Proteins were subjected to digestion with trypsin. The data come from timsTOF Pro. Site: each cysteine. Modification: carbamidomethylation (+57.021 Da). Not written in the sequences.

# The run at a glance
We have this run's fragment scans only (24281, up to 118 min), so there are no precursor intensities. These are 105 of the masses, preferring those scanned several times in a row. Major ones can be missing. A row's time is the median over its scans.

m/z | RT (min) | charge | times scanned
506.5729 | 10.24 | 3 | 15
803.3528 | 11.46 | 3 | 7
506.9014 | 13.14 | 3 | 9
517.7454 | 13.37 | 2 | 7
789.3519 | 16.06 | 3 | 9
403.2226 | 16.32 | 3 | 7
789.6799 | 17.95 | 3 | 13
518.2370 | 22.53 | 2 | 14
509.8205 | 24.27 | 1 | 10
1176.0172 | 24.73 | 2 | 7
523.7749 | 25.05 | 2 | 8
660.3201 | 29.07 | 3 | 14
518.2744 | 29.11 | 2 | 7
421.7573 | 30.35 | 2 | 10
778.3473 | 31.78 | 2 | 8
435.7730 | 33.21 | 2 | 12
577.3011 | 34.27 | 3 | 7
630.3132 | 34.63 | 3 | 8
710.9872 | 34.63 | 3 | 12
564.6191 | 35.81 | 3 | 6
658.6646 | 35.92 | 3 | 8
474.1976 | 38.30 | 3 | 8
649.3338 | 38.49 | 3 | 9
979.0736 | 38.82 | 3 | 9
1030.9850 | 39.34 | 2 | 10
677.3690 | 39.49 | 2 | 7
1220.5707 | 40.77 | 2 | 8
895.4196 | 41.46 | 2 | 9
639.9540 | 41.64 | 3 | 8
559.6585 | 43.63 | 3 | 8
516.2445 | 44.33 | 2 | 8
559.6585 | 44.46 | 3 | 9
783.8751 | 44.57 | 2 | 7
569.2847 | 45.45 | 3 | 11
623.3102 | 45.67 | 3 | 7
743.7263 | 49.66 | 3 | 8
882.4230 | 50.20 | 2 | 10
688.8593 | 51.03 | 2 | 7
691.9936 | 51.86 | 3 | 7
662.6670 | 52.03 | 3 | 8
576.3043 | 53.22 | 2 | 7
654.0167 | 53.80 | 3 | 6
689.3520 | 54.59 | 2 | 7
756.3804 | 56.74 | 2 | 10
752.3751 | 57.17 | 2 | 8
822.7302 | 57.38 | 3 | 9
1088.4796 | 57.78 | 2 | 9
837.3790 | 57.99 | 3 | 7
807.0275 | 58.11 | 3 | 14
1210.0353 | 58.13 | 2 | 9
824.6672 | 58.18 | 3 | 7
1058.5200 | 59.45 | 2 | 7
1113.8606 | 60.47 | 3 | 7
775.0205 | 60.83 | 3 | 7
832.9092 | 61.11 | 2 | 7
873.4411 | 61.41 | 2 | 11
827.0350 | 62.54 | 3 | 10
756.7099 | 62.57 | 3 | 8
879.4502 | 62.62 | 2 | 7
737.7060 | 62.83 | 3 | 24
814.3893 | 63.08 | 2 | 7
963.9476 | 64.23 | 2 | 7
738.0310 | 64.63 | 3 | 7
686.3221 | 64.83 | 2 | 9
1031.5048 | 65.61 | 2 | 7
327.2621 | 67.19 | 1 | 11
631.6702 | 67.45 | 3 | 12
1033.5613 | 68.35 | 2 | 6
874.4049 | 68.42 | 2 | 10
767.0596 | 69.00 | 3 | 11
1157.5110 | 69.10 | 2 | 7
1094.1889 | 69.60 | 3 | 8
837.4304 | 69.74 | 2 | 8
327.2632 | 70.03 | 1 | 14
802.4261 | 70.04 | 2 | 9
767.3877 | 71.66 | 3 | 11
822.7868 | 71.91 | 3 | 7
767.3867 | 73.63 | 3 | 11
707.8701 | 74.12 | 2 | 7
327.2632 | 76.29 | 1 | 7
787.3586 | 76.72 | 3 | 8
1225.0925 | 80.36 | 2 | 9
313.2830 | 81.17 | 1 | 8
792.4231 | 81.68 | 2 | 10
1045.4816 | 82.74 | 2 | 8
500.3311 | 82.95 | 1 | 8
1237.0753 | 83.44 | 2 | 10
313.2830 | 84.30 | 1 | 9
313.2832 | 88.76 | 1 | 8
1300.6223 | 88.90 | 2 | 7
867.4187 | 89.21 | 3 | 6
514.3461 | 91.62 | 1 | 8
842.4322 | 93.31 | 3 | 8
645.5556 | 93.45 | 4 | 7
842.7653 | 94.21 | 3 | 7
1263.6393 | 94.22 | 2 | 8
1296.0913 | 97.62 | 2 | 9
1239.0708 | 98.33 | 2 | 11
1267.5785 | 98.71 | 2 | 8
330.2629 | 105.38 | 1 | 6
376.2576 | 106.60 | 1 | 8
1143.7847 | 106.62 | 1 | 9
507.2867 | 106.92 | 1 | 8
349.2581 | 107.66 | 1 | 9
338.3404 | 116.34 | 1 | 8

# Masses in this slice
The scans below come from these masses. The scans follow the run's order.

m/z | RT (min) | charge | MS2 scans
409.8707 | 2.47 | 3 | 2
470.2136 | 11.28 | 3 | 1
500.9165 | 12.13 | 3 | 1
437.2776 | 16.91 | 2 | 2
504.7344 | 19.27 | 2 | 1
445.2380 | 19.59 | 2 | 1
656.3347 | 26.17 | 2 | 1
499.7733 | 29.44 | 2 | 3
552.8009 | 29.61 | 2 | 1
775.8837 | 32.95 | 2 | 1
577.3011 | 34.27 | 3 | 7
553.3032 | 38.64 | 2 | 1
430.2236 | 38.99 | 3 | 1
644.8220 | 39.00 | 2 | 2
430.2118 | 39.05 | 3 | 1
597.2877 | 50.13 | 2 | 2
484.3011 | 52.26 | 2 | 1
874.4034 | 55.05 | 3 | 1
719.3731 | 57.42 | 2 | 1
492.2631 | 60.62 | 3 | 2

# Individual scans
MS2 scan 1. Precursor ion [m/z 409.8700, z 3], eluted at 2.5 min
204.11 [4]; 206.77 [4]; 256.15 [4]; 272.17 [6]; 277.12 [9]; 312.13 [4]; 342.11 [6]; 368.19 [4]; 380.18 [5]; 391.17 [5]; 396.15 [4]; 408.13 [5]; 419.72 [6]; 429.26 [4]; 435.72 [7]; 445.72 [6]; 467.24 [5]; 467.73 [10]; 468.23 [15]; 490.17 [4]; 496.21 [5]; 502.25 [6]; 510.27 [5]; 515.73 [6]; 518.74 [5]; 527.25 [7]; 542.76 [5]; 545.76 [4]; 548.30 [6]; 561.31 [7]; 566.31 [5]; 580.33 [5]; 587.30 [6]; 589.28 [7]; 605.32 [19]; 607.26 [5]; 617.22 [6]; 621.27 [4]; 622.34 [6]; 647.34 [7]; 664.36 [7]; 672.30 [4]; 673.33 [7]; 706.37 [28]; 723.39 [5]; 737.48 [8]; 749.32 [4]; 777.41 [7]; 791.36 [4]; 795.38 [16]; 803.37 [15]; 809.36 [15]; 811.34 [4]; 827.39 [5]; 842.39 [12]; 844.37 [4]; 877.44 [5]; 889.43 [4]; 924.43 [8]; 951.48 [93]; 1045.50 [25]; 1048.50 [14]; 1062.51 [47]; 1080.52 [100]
Peak identities:
- 272.17: y2 +PR
- 622.34: y5 +GHR
- 723.39: y6 +T
- 951.48: y9 +GGN
- 1080.52: y10 +E
- 277.12: b2 +FE
- 527.25: b10^2+
- 548.30: y4-NH3
- 605.32: y5-NH3
- 706.37: y6-NH3
- 877.44: y8-NH3
- 467.24: y9-H2O^2+
- 467.73: y9-NH3^2+
- 1062.51: y10-H2O
Possible sequences:
* FEGGNTGHRPR, probability 98%

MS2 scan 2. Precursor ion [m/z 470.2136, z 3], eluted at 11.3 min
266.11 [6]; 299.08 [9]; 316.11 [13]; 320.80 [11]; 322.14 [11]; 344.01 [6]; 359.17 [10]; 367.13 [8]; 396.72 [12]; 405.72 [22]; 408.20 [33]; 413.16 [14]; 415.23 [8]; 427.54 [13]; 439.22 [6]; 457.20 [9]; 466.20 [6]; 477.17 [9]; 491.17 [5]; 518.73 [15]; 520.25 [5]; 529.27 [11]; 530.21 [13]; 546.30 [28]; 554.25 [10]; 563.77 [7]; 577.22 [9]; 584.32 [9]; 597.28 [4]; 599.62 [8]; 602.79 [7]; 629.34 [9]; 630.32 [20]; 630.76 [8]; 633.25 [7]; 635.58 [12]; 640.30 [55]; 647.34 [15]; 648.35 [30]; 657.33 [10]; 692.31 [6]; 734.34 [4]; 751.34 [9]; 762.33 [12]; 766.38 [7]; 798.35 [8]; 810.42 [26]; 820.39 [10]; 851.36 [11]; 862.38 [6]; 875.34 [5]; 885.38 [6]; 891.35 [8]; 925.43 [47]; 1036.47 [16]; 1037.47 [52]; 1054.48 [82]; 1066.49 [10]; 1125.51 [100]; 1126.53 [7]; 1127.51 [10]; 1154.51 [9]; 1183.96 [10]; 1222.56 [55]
Peak identities:
- 546.30: y4
- 647.34: y5 +T
- 810.42: y6 +Y
- 925.43: y7 +D
- 1054.48: y8 +E
- 1125.51: y9 +A
- 1222.56: y10 +P
- 640.30: y11^2+ +G
- 415.23: y3-NH3
- 529.27: y4-NH3
- 629.34: y5-H2O
- 630.32: y5-NH3
- 1036.47: y8-H2O
- 1037.47: y8-NH3
- 518.73: y8-H2O^2+
- 554.25: y9-H2O^2+
- 602.79: y10-H2O^2+
- 266.11: b3-H2O
- 466.20: b5-H2O
- 316.11: int AED
- 413.16: int PAED
Possible sequences:
* EGPAEDYTNREK, probability 99%

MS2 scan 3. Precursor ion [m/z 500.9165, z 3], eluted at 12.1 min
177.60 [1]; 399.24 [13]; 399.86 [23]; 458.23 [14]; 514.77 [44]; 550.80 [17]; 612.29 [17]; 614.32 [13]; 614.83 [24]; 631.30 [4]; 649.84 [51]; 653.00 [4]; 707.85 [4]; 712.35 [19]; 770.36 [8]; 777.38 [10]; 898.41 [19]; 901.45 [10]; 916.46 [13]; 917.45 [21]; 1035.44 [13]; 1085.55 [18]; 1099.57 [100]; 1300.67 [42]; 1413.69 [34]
Peak identities:
- 458.23: y7^2+
- 514.77: y8^2+ +L
- 1099.57: y9 +A
- 614.32: y10^2+ +Q
- 649.84: y11^2+ +A
- 1413.69: y12 +D
- 770.36: y6-NH3
Possible sequences:
* SDAQALQACPQRR, probability 99%

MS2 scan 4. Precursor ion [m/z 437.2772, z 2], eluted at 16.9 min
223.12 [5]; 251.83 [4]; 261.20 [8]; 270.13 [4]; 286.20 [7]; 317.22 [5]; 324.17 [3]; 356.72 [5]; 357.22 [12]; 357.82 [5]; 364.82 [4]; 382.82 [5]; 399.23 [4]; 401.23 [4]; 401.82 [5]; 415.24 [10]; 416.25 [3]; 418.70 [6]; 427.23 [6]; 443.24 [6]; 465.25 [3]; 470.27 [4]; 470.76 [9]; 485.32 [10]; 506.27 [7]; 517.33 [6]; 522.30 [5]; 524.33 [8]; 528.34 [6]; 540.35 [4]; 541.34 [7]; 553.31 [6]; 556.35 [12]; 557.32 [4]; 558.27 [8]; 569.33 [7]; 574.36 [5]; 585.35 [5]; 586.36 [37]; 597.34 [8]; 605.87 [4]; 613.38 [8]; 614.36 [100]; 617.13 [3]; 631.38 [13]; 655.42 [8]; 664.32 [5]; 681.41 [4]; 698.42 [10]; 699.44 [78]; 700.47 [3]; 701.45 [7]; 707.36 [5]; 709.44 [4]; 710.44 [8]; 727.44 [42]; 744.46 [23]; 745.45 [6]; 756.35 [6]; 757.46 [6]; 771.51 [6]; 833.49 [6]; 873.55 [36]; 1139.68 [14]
Peak identities: no ion series assigned
Possible sequences: no reliable match

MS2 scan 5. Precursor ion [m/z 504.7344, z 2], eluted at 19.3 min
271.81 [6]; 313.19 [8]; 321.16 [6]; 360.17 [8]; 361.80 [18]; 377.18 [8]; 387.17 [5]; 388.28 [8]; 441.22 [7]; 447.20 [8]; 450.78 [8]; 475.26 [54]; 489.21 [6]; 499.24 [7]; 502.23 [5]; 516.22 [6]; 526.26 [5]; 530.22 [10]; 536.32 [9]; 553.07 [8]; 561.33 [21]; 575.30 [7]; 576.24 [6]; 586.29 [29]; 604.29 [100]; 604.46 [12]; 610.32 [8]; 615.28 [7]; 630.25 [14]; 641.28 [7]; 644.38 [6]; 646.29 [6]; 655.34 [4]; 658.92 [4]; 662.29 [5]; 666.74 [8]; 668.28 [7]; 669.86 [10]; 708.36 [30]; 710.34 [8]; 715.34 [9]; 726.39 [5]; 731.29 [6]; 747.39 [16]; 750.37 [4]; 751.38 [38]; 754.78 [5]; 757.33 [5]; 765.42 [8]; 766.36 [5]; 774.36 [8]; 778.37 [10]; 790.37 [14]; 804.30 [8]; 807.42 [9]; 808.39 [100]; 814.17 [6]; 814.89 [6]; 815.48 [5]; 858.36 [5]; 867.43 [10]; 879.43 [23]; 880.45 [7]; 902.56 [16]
Peak identities:
- 475.26: y4
- 604.29: y5 +E
- 751.38: y6 +F
- 808.39: y7 +G
- 879.43: y8 +A
- 586.29: y5-H2O
- 790.37: y7-H2O
- 387.17: b4-H2O
- 516.22: b5-H2O
- 630.25: b6-H2O
Possible sequences:
* EAGFENVSR, probability 99%

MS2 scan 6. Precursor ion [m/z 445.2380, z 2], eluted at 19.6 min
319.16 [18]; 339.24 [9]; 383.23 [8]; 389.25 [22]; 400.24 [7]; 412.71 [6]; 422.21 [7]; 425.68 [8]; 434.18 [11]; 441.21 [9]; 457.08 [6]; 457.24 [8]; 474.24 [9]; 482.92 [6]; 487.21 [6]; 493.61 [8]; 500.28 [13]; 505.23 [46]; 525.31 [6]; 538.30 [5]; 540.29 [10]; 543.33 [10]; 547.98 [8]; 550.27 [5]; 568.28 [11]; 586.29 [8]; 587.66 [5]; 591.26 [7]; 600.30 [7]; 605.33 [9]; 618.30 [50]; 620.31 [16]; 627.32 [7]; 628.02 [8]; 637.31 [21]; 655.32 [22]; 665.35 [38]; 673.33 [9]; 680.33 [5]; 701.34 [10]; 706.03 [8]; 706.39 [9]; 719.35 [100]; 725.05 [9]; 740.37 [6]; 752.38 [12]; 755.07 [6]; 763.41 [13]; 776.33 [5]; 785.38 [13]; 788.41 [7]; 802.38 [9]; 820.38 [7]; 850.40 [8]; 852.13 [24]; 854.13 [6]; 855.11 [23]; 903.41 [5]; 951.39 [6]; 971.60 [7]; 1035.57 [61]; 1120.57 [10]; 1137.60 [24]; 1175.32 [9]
Peak identities:
- 319.16: y3 +GDK
- 434.18: y4 +D
- 505.23: y5 +A
- 618.30: y6 +L
- 719.35: y7 +T
- 487.21: y5-H2O
- 600.30: y6-H2O
- 701.34: y7-H2O
Possible sequences:
* GITLADGDK, probability 90%

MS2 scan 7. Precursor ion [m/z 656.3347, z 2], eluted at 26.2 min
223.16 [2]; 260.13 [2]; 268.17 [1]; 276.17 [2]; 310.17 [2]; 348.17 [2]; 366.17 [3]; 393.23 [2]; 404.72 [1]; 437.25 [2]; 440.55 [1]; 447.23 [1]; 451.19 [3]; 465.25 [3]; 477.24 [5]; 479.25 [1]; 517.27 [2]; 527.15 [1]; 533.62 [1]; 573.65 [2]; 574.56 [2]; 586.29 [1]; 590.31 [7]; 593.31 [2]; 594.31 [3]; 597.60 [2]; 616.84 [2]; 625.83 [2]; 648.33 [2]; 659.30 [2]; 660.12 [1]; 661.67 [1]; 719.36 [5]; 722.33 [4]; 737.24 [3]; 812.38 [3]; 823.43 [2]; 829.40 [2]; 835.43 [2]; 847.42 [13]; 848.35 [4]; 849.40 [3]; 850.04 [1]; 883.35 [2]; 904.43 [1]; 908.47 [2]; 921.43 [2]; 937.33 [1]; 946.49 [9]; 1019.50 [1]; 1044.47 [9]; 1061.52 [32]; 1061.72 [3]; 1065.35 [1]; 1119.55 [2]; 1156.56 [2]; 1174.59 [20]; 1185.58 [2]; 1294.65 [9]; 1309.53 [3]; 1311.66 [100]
Peak identities:
- 276.17: y2 +TR
- 477.24: y4 +SN
- 590.31: y5 +I
- 719.36: y6 +E
- 847.42: y7 +Q
- 946.49: y8 +V
- 1061.52: y9 +D
- 1174.59: y10 +I
- 366.17: b3 +HID
- 465.25: b4 +V
- 593.31: b5 +Q
- 835.43: b7 +EI
- 829.40: y7-H2O
- 348.17: b3-H2O
- 1019.50: b9-NH3
- 1119.55: b10-H2O
- 223.16: a2
- 437.25: a4
- 1311.66: p
Possible sequences:
* HIDVQEISNTR, probability 99%

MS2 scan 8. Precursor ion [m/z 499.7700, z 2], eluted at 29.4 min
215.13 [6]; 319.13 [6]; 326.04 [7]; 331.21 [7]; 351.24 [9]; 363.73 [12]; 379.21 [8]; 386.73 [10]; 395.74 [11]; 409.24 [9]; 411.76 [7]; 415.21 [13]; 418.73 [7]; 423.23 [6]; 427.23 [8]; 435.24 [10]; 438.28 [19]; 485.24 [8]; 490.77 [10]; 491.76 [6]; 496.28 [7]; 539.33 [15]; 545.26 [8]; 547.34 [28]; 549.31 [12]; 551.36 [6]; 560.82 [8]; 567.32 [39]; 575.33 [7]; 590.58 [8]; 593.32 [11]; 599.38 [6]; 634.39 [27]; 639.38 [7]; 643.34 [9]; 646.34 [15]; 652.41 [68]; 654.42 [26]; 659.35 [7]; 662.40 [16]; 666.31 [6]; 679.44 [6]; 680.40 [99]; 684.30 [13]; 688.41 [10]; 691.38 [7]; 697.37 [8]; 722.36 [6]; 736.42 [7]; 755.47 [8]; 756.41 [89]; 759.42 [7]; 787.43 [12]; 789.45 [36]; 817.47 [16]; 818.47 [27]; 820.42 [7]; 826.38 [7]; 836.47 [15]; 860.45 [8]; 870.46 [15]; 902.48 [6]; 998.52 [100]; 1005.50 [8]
Peak identities:
- 319.13: y2 +HY
- 659.35: y5 +RAI
- 756.41: y6 +P
- 435.24: y7^2+ +L
- 496.28: b4
- 567.32: b5 +A
- 680.40: b6 +I
- 817.47: b7 +H
- 409.24: b7^2+
- 485.24: y4-H2O
- 549.31: b5-H2O
- 662.40: b6-H2O
- 215.13: a2
- 539.33: a5
- 652.41: a6
- 490.77: p-H2O^2+
- 438.28: int LPRA
- 575.33: int PRAIH
Possible sequences:
* ELPRAIHY, probability 99%

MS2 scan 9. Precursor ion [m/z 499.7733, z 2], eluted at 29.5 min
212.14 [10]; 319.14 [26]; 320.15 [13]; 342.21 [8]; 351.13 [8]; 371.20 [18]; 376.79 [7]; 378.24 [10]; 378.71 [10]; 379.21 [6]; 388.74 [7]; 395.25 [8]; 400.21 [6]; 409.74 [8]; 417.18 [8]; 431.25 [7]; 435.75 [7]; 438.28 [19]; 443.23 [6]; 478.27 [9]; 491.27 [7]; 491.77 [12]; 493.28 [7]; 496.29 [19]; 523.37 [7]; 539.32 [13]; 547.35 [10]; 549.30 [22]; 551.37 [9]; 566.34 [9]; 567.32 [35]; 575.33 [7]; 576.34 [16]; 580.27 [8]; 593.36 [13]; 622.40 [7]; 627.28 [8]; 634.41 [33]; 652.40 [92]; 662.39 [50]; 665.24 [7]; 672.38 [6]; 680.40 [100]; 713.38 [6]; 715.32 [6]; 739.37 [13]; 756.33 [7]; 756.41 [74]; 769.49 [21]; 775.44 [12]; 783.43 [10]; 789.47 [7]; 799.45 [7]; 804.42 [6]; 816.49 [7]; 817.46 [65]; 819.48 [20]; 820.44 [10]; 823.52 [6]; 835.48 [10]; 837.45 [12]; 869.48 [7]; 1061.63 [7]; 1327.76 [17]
The same precursor as scan 8 and at about the same time. The peaks in common include scan 8's b4, b5, b6, b7, y2 and y6.
Peak identities:
- 319.14: y2 +HY
- 756.41: y6
- 378.71: y6^2+
- 869.48: y7 +L
- 496.29: b4
- 567.32: b5 +A
- 680.40: b6 +I
- 817.46: b7 +H
- 739.37: y6-NH3
- 478.27: b4-H2O
- 549.30: b5-H2O
- 662.39: b6-H2O
- 799.45: b7-H2O
- 539.32: a5
- 789.47: a7
- 438.28: int LPRA
Possible sequences:
* ELPRAIHY, probability 99%

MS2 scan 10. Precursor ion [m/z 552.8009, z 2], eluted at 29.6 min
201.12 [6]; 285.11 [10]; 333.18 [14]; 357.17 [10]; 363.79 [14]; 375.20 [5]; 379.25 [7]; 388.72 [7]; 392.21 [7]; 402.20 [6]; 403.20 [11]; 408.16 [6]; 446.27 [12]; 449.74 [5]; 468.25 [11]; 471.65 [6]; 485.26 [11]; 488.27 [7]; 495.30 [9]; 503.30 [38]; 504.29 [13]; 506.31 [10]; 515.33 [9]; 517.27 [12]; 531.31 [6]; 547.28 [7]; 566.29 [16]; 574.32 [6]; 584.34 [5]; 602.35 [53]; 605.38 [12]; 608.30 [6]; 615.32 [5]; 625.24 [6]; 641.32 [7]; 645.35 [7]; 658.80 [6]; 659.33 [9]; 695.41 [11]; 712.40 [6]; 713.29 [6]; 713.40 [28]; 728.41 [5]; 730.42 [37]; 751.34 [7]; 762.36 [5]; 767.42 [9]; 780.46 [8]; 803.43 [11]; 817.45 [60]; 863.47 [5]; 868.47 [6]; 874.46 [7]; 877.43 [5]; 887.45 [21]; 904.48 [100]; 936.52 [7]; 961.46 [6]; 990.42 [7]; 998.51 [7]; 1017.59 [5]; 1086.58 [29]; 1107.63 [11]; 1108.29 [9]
Peak identities:
- 333.18: y3 +ASR
- 446.27: y4 +L
- 503.30: y5 +G
- 602.35: y6 +V
- 730.42: y7 +Q
- 817.45: y8 +S
- 904.48: y9 +S
- 1017.59: y10 +L
- 201.12: b2 +SL
- 659.33: b7
- 584.34: y6-H2O
- 712.40: y7-H2O
- 713.40: y7-NH3
- 887.45: y9-NH3
- 357.17: b4-H2O
- 641.32: b7-H2O
Possible sequences:
* SLSSQVGLASR, probability 99%

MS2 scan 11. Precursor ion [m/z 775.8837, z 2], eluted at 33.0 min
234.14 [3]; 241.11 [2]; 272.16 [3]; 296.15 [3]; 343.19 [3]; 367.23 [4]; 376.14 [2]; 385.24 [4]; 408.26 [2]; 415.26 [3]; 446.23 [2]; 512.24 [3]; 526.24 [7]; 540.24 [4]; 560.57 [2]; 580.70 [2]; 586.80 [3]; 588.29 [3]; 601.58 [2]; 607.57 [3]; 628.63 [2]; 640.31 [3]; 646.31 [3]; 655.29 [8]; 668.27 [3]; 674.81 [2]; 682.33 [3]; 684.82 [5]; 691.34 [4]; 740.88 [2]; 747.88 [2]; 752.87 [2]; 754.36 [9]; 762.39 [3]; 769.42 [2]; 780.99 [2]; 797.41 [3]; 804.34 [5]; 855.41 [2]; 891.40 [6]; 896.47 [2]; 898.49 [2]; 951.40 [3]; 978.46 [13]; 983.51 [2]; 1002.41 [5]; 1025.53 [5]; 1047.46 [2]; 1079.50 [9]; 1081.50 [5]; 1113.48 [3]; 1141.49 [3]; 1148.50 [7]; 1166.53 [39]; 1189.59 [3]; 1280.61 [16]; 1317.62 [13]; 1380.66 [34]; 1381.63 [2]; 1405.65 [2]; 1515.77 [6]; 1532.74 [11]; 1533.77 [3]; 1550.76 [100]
Peak identities:
- 234.14: y2 +SK
- 526.24: y4 +YE
- 655.29: y5 +E
- 754.36: y6 +V
- 978.46: y8 +SH
- 1079.50: y9 +T
- 1166.53: y10 +S
- 640.31: y11^2+ +I
- 1380.66: y12 +T
- 272.16: b3 +GIT
- 385.24: b4 +I
- 797.41: b8
- 896.47: b9 +V
- 1025.53: b10 +E
- 1317.62: b12 +YE
- 1148.50: y10-H2O
- 682.33: y12-NH3^2+
- 367.23: b4-H2O
- 769.42: a8
- 1550.76: p
- 415.26: int ITIS
Possible sequences:
* GITISTSHVEYESK, probability 99%

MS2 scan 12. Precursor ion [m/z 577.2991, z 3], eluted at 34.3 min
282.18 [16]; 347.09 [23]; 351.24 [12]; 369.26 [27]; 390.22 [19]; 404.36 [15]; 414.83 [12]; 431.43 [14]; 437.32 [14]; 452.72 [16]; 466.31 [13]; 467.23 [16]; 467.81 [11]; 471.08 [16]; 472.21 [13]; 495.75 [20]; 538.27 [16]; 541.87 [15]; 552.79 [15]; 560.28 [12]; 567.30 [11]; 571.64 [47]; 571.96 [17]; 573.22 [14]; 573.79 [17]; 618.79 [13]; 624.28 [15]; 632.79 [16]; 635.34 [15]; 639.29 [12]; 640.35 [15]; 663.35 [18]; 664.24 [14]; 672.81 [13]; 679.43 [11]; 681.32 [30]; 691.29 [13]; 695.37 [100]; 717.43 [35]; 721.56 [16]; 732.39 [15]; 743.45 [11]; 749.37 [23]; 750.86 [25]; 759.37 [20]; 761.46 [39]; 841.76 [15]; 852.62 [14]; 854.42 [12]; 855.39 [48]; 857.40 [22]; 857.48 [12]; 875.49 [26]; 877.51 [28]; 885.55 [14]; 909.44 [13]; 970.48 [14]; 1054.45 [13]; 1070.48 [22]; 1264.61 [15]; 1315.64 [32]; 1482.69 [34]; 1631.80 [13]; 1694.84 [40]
Peak identities:
- 567.30: y5
- 695.37: y7 +GA
- 855.39: y8 +C
- 1070.48: y10 +TN
- 632.79: y12^2+ +PP
- 681.32: y13^2+ +P
- 759.37: y14^2+ +R
- 369.26: b3 +VIR
- 466.31: b4 +P
- 282.18: b5^2+ +P
- 761.46: b7 +PT
- 875.49: b8 +N
- 624.28: y12-NH3^2+
- 672.81: y13-NH3^2+
- 750.86: y14-NH3^2+
- 351.24: b3-H2O
- 743.45: b7-H2O
- 857.48: b8-H2O
- 538.27: b10-NH3^2+
- 573.79: b11-NH3^2+
Possible sequences:
* VIRPPPTNCGALGYSK, probability 99%

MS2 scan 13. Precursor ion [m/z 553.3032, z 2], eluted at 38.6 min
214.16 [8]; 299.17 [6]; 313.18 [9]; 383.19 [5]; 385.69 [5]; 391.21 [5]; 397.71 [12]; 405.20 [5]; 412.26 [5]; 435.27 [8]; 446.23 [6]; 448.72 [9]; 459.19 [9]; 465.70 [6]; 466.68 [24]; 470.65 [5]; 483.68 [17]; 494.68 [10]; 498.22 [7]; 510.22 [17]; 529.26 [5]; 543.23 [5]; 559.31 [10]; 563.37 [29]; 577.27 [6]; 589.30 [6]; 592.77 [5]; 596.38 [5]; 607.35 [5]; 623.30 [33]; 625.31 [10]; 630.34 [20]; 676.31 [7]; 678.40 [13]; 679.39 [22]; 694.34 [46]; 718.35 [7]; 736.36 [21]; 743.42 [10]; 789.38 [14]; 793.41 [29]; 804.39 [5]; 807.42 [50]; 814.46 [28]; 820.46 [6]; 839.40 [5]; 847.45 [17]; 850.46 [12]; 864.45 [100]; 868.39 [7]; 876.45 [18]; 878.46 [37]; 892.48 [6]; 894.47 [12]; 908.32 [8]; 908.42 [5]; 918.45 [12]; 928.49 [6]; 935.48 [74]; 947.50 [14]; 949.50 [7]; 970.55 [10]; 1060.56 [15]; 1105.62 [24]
Peak identities:
- 510.22: y4
- 623.30: y5 +L
- 694.34: y6 +A
- 807.42: y7 +L
- 878.46: y8 +A
- 299.17: b4
- 412.26: b5 +L
- 596.38: b7 +AL
- 559.31: y5-CH4SO
- 630.34: y6-CH4SO
- 743.42: y7-CH4SO
- 814.46: y8-CH4SO
- 970.55: y10-CH4SO
Possible sequences:
* AGVALALDTM[Oxidation]K, probability 99%

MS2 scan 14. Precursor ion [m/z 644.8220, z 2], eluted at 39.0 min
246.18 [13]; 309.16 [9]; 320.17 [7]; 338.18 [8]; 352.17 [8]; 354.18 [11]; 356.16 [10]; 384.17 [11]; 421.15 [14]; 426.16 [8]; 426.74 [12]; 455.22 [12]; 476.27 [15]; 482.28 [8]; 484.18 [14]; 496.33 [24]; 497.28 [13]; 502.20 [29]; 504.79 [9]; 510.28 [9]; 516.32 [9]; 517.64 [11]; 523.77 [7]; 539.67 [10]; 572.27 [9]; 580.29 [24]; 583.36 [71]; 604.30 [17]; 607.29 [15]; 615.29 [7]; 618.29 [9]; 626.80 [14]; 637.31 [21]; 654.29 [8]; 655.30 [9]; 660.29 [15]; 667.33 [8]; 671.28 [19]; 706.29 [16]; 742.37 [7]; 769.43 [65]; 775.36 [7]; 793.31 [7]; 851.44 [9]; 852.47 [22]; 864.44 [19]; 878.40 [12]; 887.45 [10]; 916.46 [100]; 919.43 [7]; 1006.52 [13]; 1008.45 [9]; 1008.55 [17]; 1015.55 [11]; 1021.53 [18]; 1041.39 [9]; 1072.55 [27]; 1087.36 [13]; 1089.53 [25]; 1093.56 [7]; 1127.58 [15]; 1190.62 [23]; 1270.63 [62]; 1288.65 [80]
Peak identities:
- 246.18: y2 +VK
- 496.33: y4 +LH
- 583.36: y5 +S
- 769.43: y6 +W
- 916.46: y7 +M[Oxidation]
- 1015.55: y8 +V
- 1072.55: y9 +G
- 580.29: y10^2+ +S
- 706.29: b6
- 793.31: b7 +S
- 1008.55: y9-CH4SO
- 502.20: b5-H2O
- 338.18: int SLH
- 421.15: int M[Oxidation]WS
Possible sequences:
* ESGVM[Oxidation]WSLHVK, probability 99%

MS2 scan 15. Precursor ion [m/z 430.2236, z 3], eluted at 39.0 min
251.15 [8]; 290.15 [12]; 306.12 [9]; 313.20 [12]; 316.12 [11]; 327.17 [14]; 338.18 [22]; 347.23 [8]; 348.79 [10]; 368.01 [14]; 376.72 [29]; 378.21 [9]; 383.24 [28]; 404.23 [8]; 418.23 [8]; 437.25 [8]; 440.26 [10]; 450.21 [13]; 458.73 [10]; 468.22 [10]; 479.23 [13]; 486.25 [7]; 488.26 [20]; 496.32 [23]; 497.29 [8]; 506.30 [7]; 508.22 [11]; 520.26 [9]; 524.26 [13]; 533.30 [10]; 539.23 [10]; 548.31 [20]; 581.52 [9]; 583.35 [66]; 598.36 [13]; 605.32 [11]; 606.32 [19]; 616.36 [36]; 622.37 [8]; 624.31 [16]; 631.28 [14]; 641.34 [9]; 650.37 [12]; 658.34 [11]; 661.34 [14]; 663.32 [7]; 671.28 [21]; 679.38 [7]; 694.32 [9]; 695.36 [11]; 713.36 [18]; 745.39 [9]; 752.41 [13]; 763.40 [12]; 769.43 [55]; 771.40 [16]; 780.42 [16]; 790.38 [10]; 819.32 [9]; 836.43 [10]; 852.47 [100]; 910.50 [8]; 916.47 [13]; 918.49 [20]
The same neutral mass as scan 14, at another charge and at about the same time. The peaks in common include scan 14's y4, y5, y6 and y7.
Peak identities:
- 383.24: y3 +HVK
- 496.32: y4 +L
- 583.35: y5 +S
- 769.43: y6 +W
- 916.47: y7 +M[Oxidation]
- 458.73: y7^2+
- 752.41: y6-NH3
- 852.47: y7-CH4SO
- 437.25: int SLHV
- 524.26: int WSLH
Possible sequences:
* ESGVM[Oxidation]WSLHVK, probability 90%

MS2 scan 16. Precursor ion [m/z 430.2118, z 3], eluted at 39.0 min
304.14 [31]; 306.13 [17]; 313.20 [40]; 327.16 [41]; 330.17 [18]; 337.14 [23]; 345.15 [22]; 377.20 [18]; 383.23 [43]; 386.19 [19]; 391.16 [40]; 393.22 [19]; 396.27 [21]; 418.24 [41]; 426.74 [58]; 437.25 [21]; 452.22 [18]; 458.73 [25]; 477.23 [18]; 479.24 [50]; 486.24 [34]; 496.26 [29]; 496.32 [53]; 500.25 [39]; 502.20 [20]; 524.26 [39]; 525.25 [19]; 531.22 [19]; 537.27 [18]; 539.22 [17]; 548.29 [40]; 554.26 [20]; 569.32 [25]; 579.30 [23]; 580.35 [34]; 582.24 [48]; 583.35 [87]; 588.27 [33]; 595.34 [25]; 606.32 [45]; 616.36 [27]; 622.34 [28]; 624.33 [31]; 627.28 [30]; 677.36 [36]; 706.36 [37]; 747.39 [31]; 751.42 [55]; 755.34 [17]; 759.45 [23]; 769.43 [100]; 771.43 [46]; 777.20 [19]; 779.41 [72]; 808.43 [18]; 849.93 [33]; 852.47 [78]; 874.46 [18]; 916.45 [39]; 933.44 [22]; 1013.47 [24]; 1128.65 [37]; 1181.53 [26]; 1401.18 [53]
The same neutral mass as scan 14, at another charge and at about the same time. Recurring here: scan 14's y4, y5, y6 and y7.
Peak identities:
- 383.23: y3 +HVK
- 496.32: y4 +L
- 583.35: y5 +S
- 769.43: y6 +W
- 916.45: y7 +M[Oxidation]
- 458.73: y7^2+
- 751.42: y6-H2O
- 426.74: y7-CH4SO^2+
- 502.20: b5-H2O
Possible sequences:
* ESGVM[Oxidation]WSLHVK, probability 98%

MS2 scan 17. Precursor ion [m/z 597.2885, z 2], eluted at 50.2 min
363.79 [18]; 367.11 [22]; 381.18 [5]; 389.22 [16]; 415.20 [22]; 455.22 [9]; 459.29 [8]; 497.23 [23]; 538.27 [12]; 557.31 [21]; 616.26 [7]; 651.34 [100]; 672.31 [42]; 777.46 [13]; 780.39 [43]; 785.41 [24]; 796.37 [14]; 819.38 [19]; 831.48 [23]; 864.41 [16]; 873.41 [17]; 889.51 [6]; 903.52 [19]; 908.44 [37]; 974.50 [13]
Peak identities:
- 538.27: y4
- 651.34: y5 +L
- 780.39: y6 +E
- 908.44: y7 +Q
- 819.38: b7
Possible sequences:
* DGLQELYEAR, probability 99%

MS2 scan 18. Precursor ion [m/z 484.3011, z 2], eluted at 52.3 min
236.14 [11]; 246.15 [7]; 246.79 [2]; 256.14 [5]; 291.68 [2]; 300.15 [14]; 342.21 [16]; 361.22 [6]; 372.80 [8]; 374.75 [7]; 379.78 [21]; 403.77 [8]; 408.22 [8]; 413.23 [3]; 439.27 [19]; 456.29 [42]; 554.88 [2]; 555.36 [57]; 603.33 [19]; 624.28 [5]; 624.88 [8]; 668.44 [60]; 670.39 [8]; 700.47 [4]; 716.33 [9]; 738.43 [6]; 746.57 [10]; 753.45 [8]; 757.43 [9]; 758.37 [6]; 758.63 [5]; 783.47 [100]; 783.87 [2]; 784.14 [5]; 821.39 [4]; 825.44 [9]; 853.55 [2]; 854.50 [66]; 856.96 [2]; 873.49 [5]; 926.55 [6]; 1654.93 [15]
Peak identities:
- 246.15: y2 +AR
- 456.29: y4 +PL
- 555.36: y5 +V
- 668.44: y6 +I
- 783.47: y7 +D
- 854.50: y8 +A
- 300.15: b3 +LAD
- 413.23: b4 +I
- 342.21: y3-NH3
- 439.27: y4-NH3
Possible sequences:
* LADIVPLAR, probability 99%

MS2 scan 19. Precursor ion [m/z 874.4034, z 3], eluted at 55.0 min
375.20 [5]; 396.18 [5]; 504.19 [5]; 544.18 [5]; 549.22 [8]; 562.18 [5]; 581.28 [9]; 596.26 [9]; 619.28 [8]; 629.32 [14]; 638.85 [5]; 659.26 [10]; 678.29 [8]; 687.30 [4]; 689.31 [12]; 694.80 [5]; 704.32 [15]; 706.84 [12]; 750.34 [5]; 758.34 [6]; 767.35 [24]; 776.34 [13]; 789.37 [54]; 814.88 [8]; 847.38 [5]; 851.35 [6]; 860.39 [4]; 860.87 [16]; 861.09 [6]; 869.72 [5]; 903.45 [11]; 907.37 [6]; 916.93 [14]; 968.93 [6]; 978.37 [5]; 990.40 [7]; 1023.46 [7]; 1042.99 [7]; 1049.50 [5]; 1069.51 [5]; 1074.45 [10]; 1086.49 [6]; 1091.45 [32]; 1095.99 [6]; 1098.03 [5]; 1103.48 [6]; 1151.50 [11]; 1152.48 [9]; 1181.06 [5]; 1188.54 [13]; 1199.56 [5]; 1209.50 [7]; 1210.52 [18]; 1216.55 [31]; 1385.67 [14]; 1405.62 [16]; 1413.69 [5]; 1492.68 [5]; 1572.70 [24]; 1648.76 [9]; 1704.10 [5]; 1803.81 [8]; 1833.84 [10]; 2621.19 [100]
Peak identities:
- 789.37: y7
- 1049.50: y9 +M[Oxidation]I
- 1209.50: y10 +C
- 1405.62: y12 +PV
- 1181.06: y21^2+
- 1103.48: b10
- 1216.55: b11 +L
- 706.84: b13^2+ +PV
- 1572.70: b14 +C
- 860.39: b15^2+ +M[Oxidation]
- 916.93: b16^2+ +I
- 596.26: y10-H2O^2+
- 694.80: y12-NH3^2+
- 2621.19: p
- 504.19: int PVCM[Oxidation]
Possible sequences:
* IM[Oxidation]DYPTHAASLPVCM[Oxidation]IPNCAATR, probability 90%
Likely also present: TTDVTGNCELPEGVEM[Oxidation]VM[Oxidation]PGDNVK [z=3] - y6 629.32, b7 689.31, b9 978.37, y10 1151.50

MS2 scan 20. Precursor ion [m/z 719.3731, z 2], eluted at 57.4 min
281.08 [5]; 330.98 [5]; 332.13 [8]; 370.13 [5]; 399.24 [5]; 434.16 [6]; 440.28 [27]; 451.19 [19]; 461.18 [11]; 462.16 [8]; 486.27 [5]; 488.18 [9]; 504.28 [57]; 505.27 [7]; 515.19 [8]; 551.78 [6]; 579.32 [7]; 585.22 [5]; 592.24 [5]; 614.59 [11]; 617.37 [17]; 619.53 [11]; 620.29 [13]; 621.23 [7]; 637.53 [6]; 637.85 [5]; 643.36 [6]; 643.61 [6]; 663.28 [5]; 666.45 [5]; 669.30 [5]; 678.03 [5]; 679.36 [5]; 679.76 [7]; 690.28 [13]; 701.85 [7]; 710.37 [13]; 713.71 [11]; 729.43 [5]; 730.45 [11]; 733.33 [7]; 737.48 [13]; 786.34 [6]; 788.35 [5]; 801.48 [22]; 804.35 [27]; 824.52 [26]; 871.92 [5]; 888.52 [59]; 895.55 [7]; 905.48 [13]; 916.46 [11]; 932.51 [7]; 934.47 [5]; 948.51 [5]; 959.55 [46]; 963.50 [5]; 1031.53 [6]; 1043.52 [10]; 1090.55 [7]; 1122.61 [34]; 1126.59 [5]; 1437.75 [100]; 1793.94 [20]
Peak identities:
- 504.28: y4
- 617.37: y5 +L
- 730.45: y6 +L
- 801.48: y7 +A
- 888.52: y8 +S
- 959.55: y9 +A
- 1122.61: y10 +Y
- 934.47: b10
- 1031.53: b11 +P
- 486.27: y4-H2O
- 666.45: y6-CH4SO
- 824.52: y8-CH4SO
- 461.18: b5-H2O
- 462.16: b5-NH3
- 690.28: b8-H2O
- 804.35: b9-NH3
- 916.46: b10-H2O
- 1126.59: b12-H2O
- 710.37: p-H2O^2+
- 1437.75: p
Possible sequences:
* SGGNYASALLPIM[Oxidation]K, probability 99%

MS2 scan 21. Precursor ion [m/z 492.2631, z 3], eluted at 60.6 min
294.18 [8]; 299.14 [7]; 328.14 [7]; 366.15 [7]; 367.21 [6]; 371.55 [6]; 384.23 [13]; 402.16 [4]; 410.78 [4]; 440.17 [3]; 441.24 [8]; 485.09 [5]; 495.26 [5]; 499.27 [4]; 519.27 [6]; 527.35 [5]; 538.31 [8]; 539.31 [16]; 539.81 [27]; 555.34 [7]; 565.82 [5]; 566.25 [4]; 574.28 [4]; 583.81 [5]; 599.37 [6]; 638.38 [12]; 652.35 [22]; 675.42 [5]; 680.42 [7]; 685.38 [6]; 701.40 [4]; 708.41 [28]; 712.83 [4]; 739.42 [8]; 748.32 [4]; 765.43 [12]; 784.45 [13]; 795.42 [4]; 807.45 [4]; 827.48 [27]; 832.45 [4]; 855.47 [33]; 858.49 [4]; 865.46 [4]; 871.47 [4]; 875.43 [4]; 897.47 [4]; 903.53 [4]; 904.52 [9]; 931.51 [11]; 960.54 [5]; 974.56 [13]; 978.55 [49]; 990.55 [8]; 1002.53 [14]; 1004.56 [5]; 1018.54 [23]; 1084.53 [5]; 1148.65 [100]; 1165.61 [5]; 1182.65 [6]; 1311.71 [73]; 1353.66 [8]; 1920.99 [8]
Peak identities:
- 294.18: y2 +FK
- 441.24: y3 +F
- 652.35: y6 +PGG
- 765.43: y7 +I
- 978.55: y9 +GR
- 539.31: y10^2+ +V
- 1148.65: y11 +A
- 1311.71: y12 +Y
- 904.52: y8-NH3
- 299.14: a2
- 384.23: int AVGR
Possible sequences:
* YYAVGRIPGGFFK, probability 99%

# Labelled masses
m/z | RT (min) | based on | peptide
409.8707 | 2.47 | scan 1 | FEGGNTGHRPR
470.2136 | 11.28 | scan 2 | EGPAEDYTNREK
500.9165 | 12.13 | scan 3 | SDAQALQACPQRR
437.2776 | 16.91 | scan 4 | unassigned
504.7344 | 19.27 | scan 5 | EAGFENVSR
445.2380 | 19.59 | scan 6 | GITLADGDK
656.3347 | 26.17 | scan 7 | HIDVQEISNTR
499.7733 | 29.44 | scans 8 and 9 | ELPRAIHY
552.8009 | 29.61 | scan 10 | SLSSQVGLASR
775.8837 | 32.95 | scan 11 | GITISTSHVEYESK
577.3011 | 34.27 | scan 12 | VIRPPPTNCGALGYSK
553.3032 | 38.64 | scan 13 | AGVALALDTM[Oxidation]K
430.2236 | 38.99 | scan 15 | ESGVM[Oxidation]WSLHVK
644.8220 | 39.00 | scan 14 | ESGVM[Oxidation]WSLHVK
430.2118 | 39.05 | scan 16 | ESGVM[Oxidation]WSLHVK
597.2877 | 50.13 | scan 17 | DGLQELYEAR
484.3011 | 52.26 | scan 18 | LADIVPLAR
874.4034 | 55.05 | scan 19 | IM[Oxidation]DYPTHAASLPVCM[Oxidation]IPNCAATR
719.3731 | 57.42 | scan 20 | SGGNYASALLPIM[Oxidation]K
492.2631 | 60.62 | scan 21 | YYAVGRIPGGFFK